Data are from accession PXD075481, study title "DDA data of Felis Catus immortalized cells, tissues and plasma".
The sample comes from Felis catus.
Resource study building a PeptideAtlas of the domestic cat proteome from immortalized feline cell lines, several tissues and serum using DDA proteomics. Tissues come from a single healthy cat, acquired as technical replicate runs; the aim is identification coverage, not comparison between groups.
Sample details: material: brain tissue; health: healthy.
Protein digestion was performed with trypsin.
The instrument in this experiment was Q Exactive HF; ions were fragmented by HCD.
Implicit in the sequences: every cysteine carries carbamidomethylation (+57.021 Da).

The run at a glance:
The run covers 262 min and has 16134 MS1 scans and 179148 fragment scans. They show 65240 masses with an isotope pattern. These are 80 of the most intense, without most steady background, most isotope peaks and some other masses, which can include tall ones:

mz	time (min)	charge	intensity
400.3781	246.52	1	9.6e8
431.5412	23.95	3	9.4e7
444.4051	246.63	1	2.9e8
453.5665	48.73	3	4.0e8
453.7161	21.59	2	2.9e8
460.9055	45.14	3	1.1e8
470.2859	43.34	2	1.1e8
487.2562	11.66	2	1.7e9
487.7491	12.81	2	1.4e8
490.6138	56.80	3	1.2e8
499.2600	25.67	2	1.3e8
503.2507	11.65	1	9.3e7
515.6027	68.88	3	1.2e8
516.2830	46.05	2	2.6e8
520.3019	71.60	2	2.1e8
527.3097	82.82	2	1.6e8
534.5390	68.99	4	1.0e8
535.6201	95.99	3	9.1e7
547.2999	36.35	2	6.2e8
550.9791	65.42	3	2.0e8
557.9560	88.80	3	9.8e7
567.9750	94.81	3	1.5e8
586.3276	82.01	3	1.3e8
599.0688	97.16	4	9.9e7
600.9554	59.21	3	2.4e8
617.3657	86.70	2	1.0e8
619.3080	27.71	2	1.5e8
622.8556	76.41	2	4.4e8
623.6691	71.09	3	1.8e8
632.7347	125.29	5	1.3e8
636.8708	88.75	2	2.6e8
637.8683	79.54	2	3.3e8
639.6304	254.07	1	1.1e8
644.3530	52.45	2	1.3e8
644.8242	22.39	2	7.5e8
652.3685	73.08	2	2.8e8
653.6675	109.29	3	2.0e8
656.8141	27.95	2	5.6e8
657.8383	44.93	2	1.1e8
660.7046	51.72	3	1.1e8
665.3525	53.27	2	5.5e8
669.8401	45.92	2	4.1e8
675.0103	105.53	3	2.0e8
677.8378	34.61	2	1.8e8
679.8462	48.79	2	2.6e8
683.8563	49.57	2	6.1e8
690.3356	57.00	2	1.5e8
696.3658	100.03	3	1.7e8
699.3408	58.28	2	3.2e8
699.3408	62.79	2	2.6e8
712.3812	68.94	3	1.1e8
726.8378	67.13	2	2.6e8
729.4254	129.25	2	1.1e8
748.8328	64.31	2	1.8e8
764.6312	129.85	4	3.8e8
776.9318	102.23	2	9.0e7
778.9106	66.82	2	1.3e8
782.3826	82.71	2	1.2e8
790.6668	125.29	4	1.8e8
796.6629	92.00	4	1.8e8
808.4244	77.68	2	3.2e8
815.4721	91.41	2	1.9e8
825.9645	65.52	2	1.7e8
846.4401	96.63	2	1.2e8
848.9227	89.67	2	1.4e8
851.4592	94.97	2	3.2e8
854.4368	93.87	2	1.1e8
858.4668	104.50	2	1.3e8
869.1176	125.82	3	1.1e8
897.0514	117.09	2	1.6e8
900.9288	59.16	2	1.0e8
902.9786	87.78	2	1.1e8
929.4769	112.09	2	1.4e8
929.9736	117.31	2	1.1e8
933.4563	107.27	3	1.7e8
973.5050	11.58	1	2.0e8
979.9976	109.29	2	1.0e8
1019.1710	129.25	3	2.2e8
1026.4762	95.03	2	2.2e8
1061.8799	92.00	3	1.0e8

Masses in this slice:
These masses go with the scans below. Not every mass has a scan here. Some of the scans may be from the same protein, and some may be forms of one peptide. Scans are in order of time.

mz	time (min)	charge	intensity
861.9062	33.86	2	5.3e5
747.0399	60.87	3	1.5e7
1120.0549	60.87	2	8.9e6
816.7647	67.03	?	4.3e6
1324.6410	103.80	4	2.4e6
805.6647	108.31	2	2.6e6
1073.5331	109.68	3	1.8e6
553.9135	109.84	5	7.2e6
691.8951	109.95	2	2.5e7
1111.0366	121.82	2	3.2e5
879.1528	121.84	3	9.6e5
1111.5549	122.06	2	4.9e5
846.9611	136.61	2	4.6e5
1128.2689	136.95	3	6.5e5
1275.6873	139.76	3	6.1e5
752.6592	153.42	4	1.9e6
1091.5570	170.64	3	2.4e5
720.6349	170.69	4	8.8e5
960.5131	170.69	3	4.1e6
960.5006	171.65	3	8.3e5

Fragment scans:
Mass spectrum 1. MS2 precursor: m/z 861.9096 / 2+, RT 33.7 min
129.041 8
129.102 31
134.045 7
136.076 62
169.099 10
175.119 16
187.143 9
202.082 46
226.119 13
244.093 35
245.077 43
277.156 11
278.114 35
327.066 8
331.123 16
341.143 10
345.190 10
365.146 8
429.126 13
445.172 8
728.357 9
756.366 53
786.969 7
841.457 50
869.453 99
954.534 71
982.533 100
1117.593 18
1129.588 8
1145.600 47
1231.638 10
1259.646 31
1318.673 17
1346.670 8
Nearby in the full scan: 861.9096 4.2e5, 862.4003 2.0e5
Peak labels: 134.045 -> y1, 136.076 -> immonium Y, 202.082 -> int(NS), 244.093 -> int(EN), 245.077 -> y2-H2O, 277.156 -> int(IY), 278.114 -> int(YN), 345.190 -> b3, 365.146 -> int(YNS), 445.172 -> int(NSNE), 756.366 -> b7, 841.457 -> a8, 869.453 -> b8, 954.534 -> a9, 982.533 -> b9, 1145.600 -> b10, 1259.646 -> b11, 1318.673 -> a12, 1346.670 -> b12
Top hit: TSRPENAIIYNSNED
How sure: high, 99%

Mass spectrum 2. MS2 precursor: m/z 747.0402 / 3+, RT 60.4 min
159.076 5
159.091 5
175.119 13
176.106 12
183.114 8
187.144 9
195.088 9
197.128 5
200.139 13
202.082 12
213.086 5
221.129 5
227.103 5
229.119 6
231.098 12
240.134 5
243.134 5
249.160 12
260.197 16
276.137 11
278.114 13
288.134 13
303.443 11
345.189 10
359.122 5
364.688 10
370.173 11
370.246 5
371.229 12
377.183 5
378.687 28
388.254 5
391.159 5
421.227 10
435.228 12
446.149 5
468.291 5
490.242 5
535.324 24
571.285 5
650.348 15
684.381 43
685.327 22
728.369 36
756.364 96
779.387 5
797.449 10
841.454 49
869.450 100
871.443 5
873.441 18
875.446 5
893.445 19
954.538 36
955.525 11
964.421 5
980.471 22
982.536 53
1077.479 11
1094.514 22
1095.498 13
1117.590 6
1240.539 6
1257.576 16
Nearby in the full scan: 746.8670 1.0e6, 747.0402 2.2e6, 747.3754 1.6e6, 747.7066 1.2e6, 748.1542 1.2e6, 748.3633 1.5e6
Against scan 1, this peptide measures about 516.29 Da heavier. Recurring here: scan 1's b3, b7, b8 and b9. Moved by the same mass: that scan's y1 to 650.348 (y5 here).
Peak labels: 202.082 -> int(NS), 227.103 -> int(PE), 260.197 -> y2, 276.137 -> int(FQ), 278.114 -> int(YN), 345.189 -> b3, 359.122 -> int(NED), 370.173 -> b7-NH3^2, 370.246 -> y3-H2O, 371.229 -> y3-NH3, 378.687 -> b7^2, 388.254 -> y3, 391.159 -> int(DFQ), 435.228 -> b8^2, 446.149 -> int(SNED), 535.324 -> y4, 571.285 -> b5, 650.348 -> y5, 685.327 -> b6, 728.369 -> a7, 756.364 -> b7, 841.454 -> a8, 869.450 -> b8, 893.445 -> y7, 954.538 -> a9, 980.471 -> y8, 982.536 -> b9, 1077.479 -> y9-NH3, 1094.514 -> y9, 1240.539 -> y10-NH3, 1257.576 -> y10
Top hit: TSRPENAIIYNSNEDFQIK
How sure: high, 99%

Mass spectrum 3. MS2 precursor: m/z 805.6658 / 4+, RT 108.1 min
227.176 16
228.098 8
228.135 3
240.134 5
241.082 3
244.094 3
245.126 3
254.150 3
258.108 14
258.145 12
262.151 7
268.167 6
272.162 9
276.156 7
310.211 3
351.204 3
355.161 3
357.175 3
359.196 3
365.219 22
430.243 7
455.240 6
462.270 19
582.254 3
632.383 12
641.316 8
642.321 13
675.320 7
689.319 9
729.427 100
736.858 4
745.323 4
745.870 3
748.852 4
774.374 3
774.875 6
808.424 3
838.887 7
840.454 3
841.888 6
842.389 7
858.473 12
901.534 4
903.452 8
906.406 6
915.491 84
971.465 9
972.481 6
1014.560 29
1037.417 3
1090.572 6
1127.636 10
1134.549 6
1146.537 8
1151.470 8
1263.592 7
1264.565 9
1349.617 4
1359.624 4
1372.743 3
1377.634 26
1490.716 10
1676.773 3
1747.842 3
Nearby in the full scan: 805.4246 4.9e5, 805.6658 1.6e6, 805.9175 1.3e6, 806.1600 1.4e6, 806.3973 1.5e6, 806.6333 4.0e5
Peak labels: 227.176 -> b2, 228.135 -> int(GGI), 240.134 -> int(AVS-H2O), 244.094 -> int(EGG), 245.126 -> y2-NH3, 254.150 -> int(SAL-H2O), 258.108 -> int(GEA), 258.145 -> int(AVS), 262.151 -> y2, 268.167 -> int(PGI), 272.162 -> int(SAL), 310.211 -> b3-H2O, 357.175 -> int(EGGI), 359.196 -> int(SSAL), 365.219 -> y7^2, 462.270 -> y4, 632.383 -> y6, 689.319 -> b12^2, 729.427 -> y7, 736.858 -> b13-H2O^2, 745.870 -> b13^2, 774.374 -> b14^2, 774.875 -> b14^2 M+1, 808.424 -> b7, 838.887 -> b15^2, 840.454 -> y8-H2O, 858.473 -> y8, 915.491 -> y9, 1014.560 -> y10, 1127.636 -> y11, 1134.549 -> b9, 1263.592 -> b10, 1359.624 -> b12-H2O, 1372.743 -> y14, 1377.634 -> b12, 1490.716 -> b13, 1676.773 -> b15, 1747.842 -> b16
Top hit: ILTVEDHYYEGGIGEAVSSALVGEPGITVSR with an M+1 precursor
How sure: high, 99%

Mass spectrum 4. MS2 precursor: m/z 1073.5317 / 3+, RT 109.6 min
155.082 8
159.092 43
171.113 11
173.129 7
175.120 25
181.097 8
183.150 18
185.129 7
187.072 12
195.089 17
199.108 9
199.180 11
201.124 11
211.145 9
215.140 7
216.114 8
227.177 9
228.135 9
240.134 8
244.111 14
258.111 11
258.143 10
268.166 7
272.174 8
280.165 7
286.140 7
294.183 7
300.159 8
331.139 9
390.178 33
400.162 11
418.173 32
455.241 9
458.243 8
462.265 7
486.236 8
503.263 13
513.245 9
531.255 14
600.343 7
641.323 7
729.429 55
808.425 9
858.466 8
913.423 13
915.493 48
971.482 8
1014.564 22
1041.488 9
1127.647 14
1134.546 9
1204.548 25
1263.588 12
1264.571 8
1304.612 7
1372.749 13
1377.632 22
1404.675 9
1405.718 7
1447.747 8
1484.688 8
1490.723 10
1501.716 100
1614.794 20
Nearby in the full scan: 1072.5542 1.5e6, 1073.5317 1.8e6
Peak labels: 175.120 -> y1, 199.180 -> a2, 227.177 -> b2, 228.135 -> int(GGI), 258.111 -> int(GEA), 268.166 -> int(PGI), 286.140 -> int(VGE), 300.159 -> int(IGE), 458.243 -> y9^2, 462.265 -> y4, 486.236 -> b8^2, 729.429 -> y7, 808.425 -> b7, 858.466 -> y8, 915.493 -> y9, 971.482 -> b8, 1014.564 -> y10, 1127.647 -> y11, 1134.546 -> b9, 1263.588 -> b10, 1372.749 -> y14, 1377.632 -> b12, 1490.723 -> b13
Top hit: ILTVEDHYYEGGIGEAVSSALVGEPGITVSR
How sure: high, 99%

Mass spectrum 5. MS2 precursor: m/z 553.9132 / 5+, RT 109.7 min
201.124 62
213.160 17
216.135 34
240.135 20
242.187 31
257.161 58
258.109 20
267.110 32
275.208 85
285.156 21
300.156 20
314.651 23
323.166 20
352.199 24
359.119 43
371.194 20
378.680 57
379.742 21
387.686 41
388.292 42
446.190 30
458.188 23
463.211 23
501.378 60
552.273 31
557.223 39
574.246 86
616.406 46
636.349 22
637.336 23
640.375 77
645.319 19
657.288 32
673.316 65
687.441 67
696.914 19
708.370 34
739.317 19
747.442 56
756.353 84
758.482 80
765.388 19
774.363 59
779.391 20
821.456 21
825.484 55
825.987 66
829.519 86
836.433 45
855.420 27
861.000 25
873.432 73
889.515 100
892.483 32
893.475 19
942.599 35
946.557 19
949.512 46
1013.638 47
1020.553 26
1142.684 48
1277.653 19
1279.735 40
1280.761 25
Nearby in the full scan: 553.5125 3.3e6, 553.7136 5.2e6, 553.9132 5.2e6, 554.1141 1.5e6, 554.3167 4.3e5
Peak labels: 201.124 -> int(VT), 213.160 -> int(VI), 216.135 -> b2, 242.187 -> int(LK), 258.109 -> int(AAD), 267.110 -> int(HE), 275.208 -> y2, 285.156 -> int(GAGV), 300.156 -> int(ADL), 352.199 -> int(TLH), 359.119 -> int(DDQ), 371.194 -> int(AADL), 378.680 -> b7-H2O^2, 379.742 -> y7^2, 387.686 -> b7^2, 388.292 -> y3, 446.190 -> b4, 458.188 -> int(DDQV), 501.378 -> y4, 557.223 -> b5-NH3, 574.246 -> b5, 616.406 -> y5, 640.375 -> y12^2, 645.319 -> a6, 673.316 -> b6, 687.441 -> y6, 696.914 -> y13^2, 747.442 -> y14^2, 756.353 -> b7-H2O, 758.482 -> y7, 774.363 -> b7, 825.484 -> y16^2, 825.987 -> y16^2 M+1, 829.519 -> y8, 855.420 -> b8-H2O, 861.000 -> y17^2, 873.432 -> b8, 889.515 -> y18^2, 942.599 -> y9, 1013.638 -> y10, 1142.684 -> y11, 1279.735 -> y12
Top hit: SKDDQVTVIGAGVTLHEALAAADLLKK with an M+2 precursor
How sure: high, 99%

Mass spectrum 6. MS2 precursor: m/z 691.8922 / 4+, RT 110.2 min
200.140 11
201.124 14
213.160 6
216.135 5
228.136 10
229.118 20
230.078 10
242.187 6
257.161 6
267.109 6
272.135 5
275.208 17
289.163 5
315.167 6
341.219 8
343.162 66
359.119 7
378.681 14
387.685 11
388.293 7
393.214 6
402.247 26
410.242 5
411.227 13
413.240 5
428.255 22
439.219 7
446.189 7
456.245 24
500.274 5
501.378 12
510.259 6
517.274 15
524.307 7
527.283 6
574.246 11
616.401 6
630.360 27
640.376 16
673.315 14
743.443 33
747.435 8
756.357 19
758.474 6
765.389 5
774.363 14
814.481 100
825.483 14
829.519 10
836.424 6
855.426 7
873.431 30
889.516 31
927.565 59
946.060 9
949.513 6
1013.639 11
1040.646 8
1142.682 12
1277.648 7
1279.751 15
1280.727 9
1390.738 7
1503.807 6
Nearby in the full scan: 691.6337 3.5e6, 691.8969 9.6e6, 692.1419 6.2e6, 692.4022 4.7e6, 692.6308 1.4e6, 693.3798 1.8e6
Peak labels: 216.135 -> b2, 228.136 -> int(AGV), 275.208 -> y2, 341.219 -> int(VIGA), 343.162 -> int(DQV), 359.119 -> int(DDQ), 378.681 -> b7-H2O^2, 387.685 -> b7^2, 388.293 -> y3, 413.240 -> int(ADLL), 428.255 -> int(QVTV), 446.189 -> b4, 501.378 -> y4, 574.246 -> b5, 616.401 -> y5, 640.376 -> y12^2, 673.315 -> b6, 747.435 -> y14^2, 756.357 -> b7-H2O, 758.474 -> y7, 774.363 -> b7, 825.483 -> y16^2, 829.519 -> y8, 855.426 -> b8-H2O, 873.431 -> b8, 889.516 -> y18^2, 946.060 -> y19^2, 1013.639 -> y10, 1142.682 -> y11, 1279.751 -> y12
Top hit: SKDDQVTVIGAGVTLHEALAAADLLKK with an M+1 precursor
How sure: high, 99%

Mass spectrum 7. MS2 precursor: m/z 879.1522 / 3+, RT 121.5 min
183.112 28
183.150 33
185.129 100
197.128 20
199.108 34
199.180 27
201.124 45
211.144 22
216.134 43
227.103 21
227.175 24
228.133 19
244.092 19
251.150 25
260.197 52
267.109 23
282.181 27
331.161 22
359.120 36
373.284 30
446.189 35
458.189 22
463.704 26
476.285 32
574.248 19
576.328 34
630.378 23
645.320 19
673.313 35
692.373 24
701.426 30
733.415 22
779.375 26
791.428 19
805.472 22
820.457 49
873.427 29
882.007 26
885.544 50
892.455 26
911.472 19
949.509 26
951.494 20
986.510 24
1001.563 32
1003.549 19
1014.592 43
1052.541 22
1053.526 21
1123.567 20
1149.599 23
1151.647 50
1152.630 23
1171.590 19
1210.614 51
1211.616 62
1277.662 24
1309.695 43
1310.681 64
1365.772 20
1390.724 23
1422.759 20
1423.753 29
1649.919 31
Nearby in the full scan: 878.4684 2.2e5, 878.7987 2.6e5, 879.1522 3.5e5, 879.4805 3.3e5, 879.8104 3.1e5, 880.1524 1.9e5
Peak labels: 199.108 -> b2-NH3, 216.134 -> b2, 228.133 -> int(AGV), 260.197 -> y2, 331.161 -> b3, 359.120 -> int(DDQ), 373.284 -> y3, 446.189 -> b4, 458.189 -> int(DDQV), 574.248 -> b5, 576.328 -> y11^2, 630.378 -> y6, 645.320 -> a6, 673.313 -> b6, 701.426 -> y7, 873.427 -> b8, 882.007 -> y18^2, 885.544 -> y9, 911.472 -> b18^2, 986.510 -> b9, 1003.549 -> b20^2, 1014.592 -> y10, 1123.567 -> b23-NH3^2, 1151.647 -> y11, 1171.590 -> b12, 1365.772 -> y13, 1649.919 -> y17
Top hit: SKDDQVTVIGAGVTLHEALAAADLLK
How sure: high, 99%

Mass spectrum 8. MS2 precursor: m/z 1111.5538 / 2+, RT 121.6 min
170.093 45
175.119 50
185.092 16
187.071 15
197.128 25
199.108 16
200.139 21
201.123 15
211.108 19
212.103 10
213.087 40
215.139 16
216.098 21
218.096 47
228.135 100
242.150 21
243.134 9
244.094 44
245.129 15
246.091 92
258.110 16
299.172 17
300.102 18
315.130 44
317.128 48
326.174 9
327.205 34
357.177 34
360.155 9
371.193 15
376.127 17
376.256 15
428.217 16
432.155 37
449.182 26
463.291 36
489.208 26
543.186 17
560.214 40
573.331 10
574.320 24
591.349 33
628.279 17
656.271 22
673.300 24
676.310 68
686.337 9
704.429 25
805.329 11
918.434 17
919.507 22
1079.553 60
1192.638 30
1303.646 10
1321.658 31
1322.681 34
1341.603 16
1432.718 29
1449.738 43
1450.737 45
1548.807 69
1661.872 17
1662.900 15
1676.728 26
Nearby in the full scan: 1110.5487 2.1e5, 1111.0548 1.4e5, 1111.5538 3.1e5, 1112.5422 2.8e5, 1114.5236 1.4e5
Peak labels: 187.071 -> int(AD), 200.139 -> int(VQ-CO), 215.139 -> int(EI-CO), 216.098 -> int(SQ), 218.096 -> a2, 228.135 -> int(VQ), 242.150 -> int(QI), 243.134 -> int(EI), 244.094 -> int(DQ), 246.091 -> b2, 258.110 -> int(QE), 300.102 -> b3-NH3, 315.130 -> int(ADQ), 317.128 -> b3, 357.177 -> int(DQI), 371.193 -> int(QEI), 376.127 -> int(CSQ), 376.256 -> y3, 428.217 -> int(ADQI), 432.155 -> b4, 463.291 -> y4, 543.186 -> b5-NH3, 560.214 -> b5, 573.331 -> y5-H2O, 574.320 -> y5-NH3, 591.349 -> y5, 656.271 -> b6-NH3, 673.300 -> b6, 704.429 -> y6, 1079.553 -> y9, 1192.638 -> y10, 1432.718 -> y12-NH3, 1449.738 -> y12, 1450.737 -> y12 M+1, 1548.807 -> y13
Top hit: NMADQIVQEICSQIQSTKK with an M+1 precursor
How sure: high, 99%

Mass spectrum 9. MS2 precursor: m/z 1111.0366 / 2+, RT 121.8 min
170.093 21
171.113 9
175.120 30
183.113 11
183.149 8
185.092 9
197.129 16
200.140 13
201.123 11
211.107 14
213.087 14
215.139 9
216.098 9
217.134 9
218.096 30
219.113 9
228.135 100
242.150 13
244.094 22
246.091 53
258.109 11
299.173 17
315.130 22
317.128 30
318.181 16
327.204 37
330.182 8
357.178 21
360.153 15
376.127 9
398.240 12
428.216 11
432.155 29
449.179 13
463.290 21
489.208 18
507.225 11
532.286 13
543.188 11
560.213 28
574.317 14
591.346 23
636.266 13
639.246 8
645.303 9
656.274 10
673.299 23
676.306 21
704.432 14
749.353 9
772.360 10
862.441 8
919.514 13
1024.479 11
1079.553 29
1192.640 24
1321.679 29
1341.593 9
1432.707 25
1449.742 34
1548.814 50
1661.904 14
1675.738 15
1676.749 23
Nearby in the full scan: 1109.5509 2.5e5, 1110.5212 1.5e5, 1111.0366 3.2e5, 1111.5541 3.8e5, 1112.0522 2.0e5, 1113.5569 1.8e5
Peak labels: 200.140 -> int(VQ-CO), 216.098 -> int(SQ), 218.096 -> a2, 228.135 -> int(VQ), 242.150 -> int(QI), 244.094 -> int(DQ), 246.091 -> b2, 258.109 -> int(QE), 315.130 -> int(ADQ), 317.128 -> b3, 357.178 -> int(DQI), 376.127 -> int(CSQ), 428.216 -> int(ADQI), 432.155 -> b4, 463.290 -> y4, 543.188 -> b5-NH3, 560.213 -> b5, 574.317 -> y5-NH3, 591.346 -> y5, 645.303 -> a6, 656.274 -> b6-NH3, 673.299 -> b6, 704.432 -> y6, 772.360 -> b7, 919.514 -> y8, 1079.553 -> y9, 1192.640 -> y10, 1321.679 -> y11, 1432.707 -> y12-NH3, 1449.742 -> y12, 1548.814 -> y13, 1661.904 -> y14
Top hit: NMADQIVQEICSQIQSTKK
How sure: high, 99%

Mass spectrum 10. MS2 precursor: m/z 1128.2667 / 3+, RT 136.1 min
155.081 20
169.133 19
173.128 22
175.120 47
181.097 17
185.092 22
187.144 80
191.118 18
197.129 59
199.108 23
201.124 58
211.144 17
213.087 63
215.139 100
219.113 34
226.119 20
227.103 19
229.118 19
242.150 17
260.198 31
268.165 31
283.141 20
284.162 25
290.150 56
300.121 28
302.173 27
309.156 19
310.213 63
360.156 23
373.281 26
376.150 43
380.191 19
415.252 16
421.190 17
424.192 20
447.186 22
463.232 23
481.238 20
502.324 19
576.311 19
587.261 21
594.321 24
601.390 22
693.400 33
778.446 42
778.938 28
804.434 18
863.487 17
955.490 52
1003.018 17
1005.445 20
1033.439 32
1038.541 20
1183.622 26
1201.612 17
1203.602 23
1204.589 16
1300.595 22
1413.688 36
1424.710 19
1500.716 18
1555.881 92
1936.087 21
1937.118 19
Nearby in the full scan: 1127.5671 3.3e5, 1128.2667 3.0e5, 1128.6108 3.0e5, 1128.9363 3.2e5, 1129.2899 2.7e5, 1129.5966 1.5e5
Peak labels: 187.144 -> y3^2, 197.129 -> b2-H2O, 215.139 -> b2, 260.198 -> y2, 268.165 -> int(PGI), 283.141 -> int(PNA), 284.162 -> int(TIS-H2O), 300.121 -> int(SPD), 302.173 -> int(TIS), 309.156 -> int(PPN), 310.213 -> b3-H2O, 373.281 -> y3, 376.150 -> int(PDY), 380.191 -> int(PPNA), 415.252 -> b4, 447.186 -> int(PDYA), 481.238 -> int(PPNAT), 502.324 -> y4, 594.321 -> int(PPNATL), 601.390 -> y5, 778.446 -> y14^2, 863.487 -> y7, 1555.881 -> y14
Top hit: LTISPDYAYGATGHPGIIPPNATLVFDVELLK
How sure: fairly high, 90%

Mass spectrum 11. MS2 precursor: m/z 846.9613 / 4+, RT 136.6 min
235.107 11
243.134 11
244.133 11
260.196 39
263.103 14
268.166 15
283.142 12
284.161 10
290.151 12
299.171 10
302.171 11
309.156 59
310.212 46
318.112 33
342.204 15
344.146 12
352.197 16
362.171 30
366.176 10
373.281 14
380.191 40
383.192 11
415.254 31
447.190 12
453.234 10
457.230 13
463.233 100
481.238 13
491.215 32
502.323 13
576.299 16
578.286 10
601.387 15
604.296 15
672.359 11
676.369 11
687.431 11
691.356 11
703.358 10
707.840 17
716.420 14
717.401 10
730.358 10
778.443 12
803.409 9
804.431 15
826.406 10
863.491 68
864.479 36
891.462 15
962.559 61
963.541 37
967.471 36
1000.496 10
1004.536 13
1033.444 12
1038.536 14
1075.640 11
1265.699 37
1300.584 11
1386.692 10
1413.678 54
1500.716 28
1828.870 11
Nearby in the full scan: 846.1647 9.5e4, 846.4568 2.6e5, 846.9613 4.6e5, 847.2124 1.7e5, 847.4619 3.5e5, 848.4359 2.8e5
Peak labels: 260.196 -> y2, 268.166 -> int(PGI), 283.142 -> int(PNA), 284.161 -> int(TIS-H2O), 302.171 -> int(TIS), 309.156 -> int(PPN), 310.212 -> b3-H2O, 342.204 -> int(VEL), 344.146 -> int(DVE), 362.171 -> int(VFD), 373.281 -> y3, 380.191 -> int(PPNA), 415.254 -> b4, 447.190 -> int(PDYA), 457.230 -> int(DVEL), 481.238 -> int(PPNAT), 491.215 -> int(FDVE), 502.323 -> y4, 601.387 -> y5, 716.420 -> y6, 778.443 -> y14^2, 863.491 -> y7, 962.559 -> y8, 1075.640 -> y9
Top hit: LTISPDYAYGATGHPGIIPPNATLVFDVELLK with an M+2 precursor
How sure: fairly high, 90%

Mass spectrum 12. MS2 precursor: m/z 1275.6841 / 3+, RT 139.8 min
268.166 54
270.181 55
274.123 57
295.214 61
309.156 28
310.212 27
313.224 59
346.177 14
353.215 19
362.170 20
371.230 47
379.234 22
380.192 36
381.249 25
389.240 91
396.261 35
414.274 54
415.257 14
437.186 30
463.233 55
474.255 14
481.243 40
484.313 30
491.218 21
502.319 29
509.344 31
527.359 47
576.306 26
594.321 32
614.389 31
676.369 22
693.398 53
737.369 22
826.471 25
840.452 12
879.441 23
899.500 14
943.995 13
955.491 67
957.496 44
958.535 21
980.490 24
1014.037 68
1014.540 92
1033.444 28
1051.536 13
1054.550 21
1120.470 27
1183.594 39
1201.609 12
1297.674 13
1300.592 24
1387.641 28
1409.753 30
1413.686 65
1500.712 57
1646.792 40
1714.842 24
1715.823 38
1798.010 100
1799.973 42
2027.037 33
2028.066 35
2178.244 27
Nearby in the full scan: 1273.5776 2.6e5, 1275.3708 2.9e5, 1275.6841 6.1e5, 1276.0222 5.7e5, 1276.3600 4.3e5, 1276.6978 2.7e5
Peak labels: 268.166 -> int(PGI), 295.214 -> b3-H2O, 309.156 -> int(PPN), 313.224 -> b3, 362.170 -> int(VFD), 371.230 -> y3-H2O, 380.192 -> int(PPNA), 381.249 -> int(PGII), 389.240 -> y3, 396.261 -> b4-H2O, 414.274 -> b4, 415.257 -> int(LTIS), 481.243 -> int(PPNAT), 484.313 -> y4-H2O, 491.218 -> int(FDVE), 502.319 -> y4, 509.344 -> b5-H2O, 527.359 -> b5, 594.321 -> y10-NH3^2, 614.389 -> b6, 826.471 -> b8, 899.500 -> y16^2, 957.496 -> b19^2, 958.535 -> y8, 1014.037 -> b20^2, 1014.540 -> b20^2 M+1, 1409.753 -> y27-NH3^2, 1646.792 -> b16, 1798.010 -> y16, 2027.037 -> b20, 2178.244 -> y20
Top hit: AKLTISPDYAYGATGHPGIIPPNATLVFDVELLKLE with an M+1 precursor
How sure: fairly high, 90%

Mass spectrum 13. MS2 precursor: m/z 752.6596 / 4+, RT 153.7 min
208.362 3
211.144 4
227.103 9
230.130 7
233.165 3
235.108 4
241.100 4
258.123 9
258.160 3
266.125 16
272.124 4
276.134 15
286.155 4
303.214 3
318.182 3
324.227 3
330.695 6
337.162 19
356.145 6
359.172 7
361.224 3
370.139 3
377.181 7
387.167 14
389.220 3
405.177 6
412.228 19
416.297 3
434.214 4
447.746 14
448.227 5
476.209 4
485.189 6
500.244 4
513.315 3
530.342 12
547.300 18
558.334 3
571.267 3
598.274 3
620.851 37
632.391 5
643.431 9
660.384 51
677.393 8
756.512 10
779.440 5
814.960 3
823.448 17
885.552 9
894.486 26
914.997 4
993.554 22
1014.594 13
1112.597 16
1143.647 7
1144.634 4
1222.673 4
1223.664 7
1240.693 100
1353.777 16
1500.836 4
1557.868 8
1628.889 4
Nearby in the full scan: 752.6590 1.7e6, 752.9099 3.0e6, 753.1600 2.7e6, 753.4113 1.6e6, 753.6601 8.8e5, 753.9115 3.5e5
Peak labels: 211.144 -> int(PI), 227.103 -> int(PE), 230.130 -> int(WA-CO), 235.108 -> int(YA), 258.123 -> int(WA), 258.160 -> int(VW-CO), 266.125 -> b3, 272.124 -> int(AEA), 276.134 -> int(AGF), 286.155 -> int(VW), 303.214 -> y2, 318.182 -> int(GFL), 324.227 -> int(PIL), 330.695 -> b7^2, 337.162 -> b4, 356.145 -> int(PEE), 387.167 -> int(WAE), 389.220 -> int(AGFL), 405.177 -> int(EAGF), 412.228 -> b8^2, 416.297 -> y3, 434.214 -> b5, 447.746 -> b9^2, 485.189 -> int(PEEE), 513.315 -> y4-NH3, 530.342 -> y4, 547.300 -> b6, 558.334 -> int(PILYA), 598.274 -> int(PEEEL), 620.851 -> y10^2, 632.391 -> a7, 643.431 -> y5, 660.384 -> b7, 677.393 -> y11^2, 756.512 -> y6, 779.440 -> y13^2, 814.960 -> y14^2, 823.448 -> b8, 885.552 -> y7, 894.486 -> b9, 914.997 -> y16^2, 993.554 -> b10, 1014.594 -> y8, 1143.647 -> y9, 1222.673 -> y10-H2O, 1223.664 -> y10-NH3, 1240.693 -> y10, 1353.777 -> y11, 1500.836 -> y12, 1557.868 -> y13
Top hit: GHAAPILYAVWAEAGFLPEEELLNLRK
How sure: high, 99%

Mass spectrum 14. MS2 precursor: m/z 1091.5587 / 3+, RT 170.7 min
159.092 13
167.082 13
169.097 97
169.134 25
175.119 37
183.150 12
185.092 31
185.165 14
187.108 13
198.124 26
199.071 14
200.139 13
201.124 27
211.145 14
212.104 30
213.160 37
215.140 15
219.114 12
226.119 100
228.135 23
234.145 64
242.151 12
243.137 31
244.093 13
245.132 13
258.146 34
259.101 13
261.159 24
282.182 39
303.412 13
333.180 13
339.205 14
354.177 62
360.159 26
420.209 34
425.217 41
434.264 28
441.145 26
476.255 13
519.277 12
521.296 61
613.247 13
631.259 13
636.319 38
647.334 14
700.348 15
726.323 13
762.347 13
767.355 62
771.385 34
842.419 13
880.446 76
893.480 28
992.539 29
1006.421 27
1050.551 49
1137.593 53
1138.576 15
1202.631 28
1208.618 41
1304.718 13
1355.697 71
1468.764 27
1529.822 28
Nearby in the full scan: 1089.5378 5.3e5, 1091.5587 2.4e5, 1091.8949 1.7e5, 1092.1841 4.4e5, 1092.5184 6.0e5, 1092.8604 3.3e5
Peak labels: 185.165 -> a2, 213.160 -> b2, 258.146 -> y2-H2O, 333.180 -> y3, 420.209 -> y4, 519.277 -> y5, 647.334 -> y6, 893.480 -> y8, 992.539 -> y9, 1304.718 -> y12, 1529.822 -> y14
Top hit: LVYPPGFMGLAASLYYPQQAIVFVQVSGEK
How sure: fairly high, 90%

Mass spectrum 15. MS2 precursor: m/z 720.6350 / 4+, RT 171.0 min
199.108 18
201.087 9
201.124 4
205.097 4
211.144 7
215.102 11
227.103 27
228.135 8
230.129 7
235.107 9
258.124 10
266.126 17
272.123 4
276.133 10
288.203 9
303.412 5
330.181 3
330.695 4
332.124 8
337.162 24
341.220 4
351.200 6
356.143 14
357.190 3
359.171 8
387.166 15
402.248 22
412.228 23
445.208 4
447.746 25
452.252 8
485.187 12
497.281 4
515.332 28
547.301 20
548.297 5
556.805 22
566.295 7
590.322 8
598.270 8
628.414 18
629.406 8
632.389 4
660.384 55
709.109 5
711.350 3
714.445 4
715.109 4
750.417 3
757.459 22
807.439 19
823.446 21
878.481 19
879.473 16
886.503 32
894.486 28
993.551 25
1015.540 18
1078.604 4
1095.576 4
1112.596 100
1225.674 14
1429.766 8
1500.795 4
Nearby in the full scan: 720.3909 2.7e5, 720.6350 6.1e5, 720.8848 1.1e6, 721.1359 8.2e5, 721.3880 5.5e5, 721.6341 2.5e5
Against scan 13, this peptide measures about 128.10 Da lighter. Shared peaks include that scan's b6, b7, b7^2, b8, b8^2, b9, b9^2 and b10. Shifted by that mass: scan 13's y3 to 288.203 (y2 here), y4 to 402.248 (y3 here), y5 to 515.332 (y4 here), y6 to 628.414 (y5 here), y7 to 757.459 (y6 here).
Peak labels: 199.108 -> int(PE-CO), 201.087 -> int(AE), 205.097 -> int(GF), 211.144 -> int(PI), 227.103 -> int(PE), 228.135 -> int(LN), 230.129 -> int(WA-CO), 235.107 -> int(YA), 258.124 -> int(WA), 266.126 -> b3, 272.123 -> int(AEA), 276.133 -> int(AGF), 288.203 -> y2, 330.695 -> b7^2, 337.162 -> b4, 341.220 -> int(LLN), 356.143 -> int(PEE), 357.190 -> int(AVW), 387.166 -> int(WAE), 402.248 -> y3, 412.228 -> b8^2, 447.746 -> b9^2, 485.187 -> int(PEEE), 497.281 -> b10^2, 515.332 -> y4, 547.301 -> b6, 548.297 -> y9-NH3^2, 556.805 -> y9^2, 590.322 -> b11^2, 598.270 -> int(PEEEL), 628.414 -> y5, 632.389 -> a7, 660.384 -> b7, 757.459 -> y6, 823.446 -> b8, 886.503 -> y7, 894.486 -> b9, 993.551 -> b10, 1015.540 -> y8, 1095.576 -> y9-NH3, 1112.596 -> y9, 1225.674 -> y10, 1429.766 -> y12, 1500.795 -> y13
Top hit: GHAAPILYAVWAEAGFLPEEELLNLR
How sure: high, 99%

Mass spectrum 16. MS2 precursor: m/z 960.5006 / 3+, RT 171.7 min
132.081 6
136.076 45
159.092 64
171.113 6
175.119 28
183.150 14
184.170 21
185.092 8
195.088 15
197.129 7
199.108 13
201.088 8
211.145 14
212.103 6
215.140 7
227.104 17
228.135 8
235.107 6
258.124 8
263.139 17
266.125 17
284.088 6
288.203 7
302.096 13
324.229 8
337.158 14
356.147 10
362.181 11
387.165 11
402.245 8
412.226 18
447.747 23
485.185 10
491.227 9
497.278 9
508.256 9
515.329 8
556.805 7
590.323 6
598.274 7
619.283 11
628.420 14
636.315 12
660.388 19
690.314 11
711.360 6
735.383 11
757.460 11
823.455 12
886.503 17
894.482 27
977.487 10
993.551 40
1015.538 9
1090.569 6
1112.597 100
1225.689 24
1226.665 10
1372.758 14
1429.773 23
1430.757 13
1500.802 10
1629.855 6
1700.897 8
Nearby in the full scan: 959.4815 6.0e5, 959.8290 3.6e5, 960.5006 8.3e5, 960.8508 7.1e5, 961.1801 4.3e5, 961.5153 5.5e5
Same neutral mass as scan 15, at another charge. The peaks in common include scan 15's y6, y7, y8, y9, y9^2, y10, y12 and y13.
Peak labels: 136.076 -> immonium Y, 159.092 -> immonium W, 171.113 -> int(AV), 175.119 -> y1, 183.150 -> int(PI-CO), 195.088 -> b2, 199.108 -> int(PE-CO), 201.088 -> int(AE), 211.145 -> int(PI), 227.104 -> int(PE), 228.135 -> int(LN), 235.107 -> int(YA), 258.124 -> int(WA), 266.125 -> b3, 288.203 -> y2, 324.229 -> int(PIL), 337.158 -> b4, 356.147 -> int(PEE), 387.165 -> int(WAE), 402.245 -> y3, 412.226 -> b8^2, 447.747 -> b9^2, 485.185 -> int(PEEE), 497.278 -> b10^2, 515.329 -> y4, 556.805 -> y9^2, 590.323 -> b11^2, 598.274 -> int(PEEEL), 628.420 -> y5, 660.388 -> b7, 711.360 -> int(PEEELL), 757.460 -> y6, 823.455 -> b8, 886.503 -> y7, 894.482 -> b9, 993.551 -> b10, 1015.538 -> y8, 1112.597 -> y9, 1225.689 -> y10, 1372.758 -> y11, 1429.773 -> y12, 1500.802 -> y13, 1629.855 -> y14, 1700.897 -> y15
Top hit: GHAAPILYAVWAEAGFLPEEELLNLR
How sure: high, 99%

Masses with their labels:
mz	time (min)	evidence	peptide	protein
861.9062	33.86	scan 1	TSRPENAIIYNSNED	TKT
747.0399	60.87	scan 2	TSRPENAIIYNSNEDFQIK	TKT
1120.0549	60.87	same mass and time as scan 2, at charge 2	TSRPENAIIYNSNEDFQIK	TKT
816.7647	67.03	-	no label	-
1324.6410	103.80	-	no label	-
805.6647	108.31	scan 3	ILTVEDHYYEGGIGEAVSSALVGEPGITVSR with an M+1 precursor	TKT
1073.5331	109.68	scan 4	ILTVEDHYYEGGIGEAVSSALVGEPGITVSR	TKT
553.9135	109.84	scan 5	SKDDQVTVIGAGVTLHEALAAADLLKK with an M+2 precursor	TKT
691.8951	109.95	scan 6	SKDDQVTVIGAGVTLHEALAAADLLKK with an M+1 precursor	TKT
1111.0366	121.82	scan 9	NMADQIVQEICSQIQSTKK	TKT
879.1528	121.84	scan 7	SKDDQVTVIGAGVTLHEALAAADLLK	TKT
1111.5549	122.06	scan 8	NMADQIVQEICSQIQSTKK with an M+1 precursor	TKT
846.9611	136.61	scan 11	LTISPDYAYGATGHPGIIPPNATLVFDVELLK with an M+2 precursor	peptidylprolyl isomerase (A0ABI8AG21)
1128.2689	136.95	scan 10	LTISPDYAYGATGHPGIIPPNATLVFDVELLK	peptidylprolyl isomerase (A0ABI8AG21)
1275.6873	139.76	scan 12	AKLTISPDYAYGATGHPGIIPPNATLVFDVELLKLE with an M+1 precursor	peptidylprolyl isomerase (A0ABI8AG21)
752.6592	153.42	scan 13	GHAAPILYAVWAEAGFLPEEELLNLRK	TKT
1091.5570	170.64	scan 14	LVYPPGFMGLAASLYYPQQAIVFVQVSGEK	APOO
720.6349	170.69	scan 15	GHAAPILYAVWAEAGFLPEEELLNLR	TKT
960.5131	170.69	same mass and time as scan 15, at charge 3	GHAAPILYAVWAEAGFLPEEELLNLR	TKT
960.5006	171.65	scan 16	GHAAPILYAVWAEAGFLPEEELLNLR	TKT

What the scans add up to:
- Scans 1, 2, 3, 4, 5, 6, 7, 8, 9, 13, 15 and 16: 8 peptides of Transketolase (TKT, A0ABI7YVR3). These scans cover residues 76-102, 328-346, 535-553, 561-587 and 619-649 of its 686 residues.
- Scans 10, 11 and 12: 2 peptides of peptidylprolyl isomerase (A0ABI8AG21). These scans cover residues 224-259 of its 259 residues.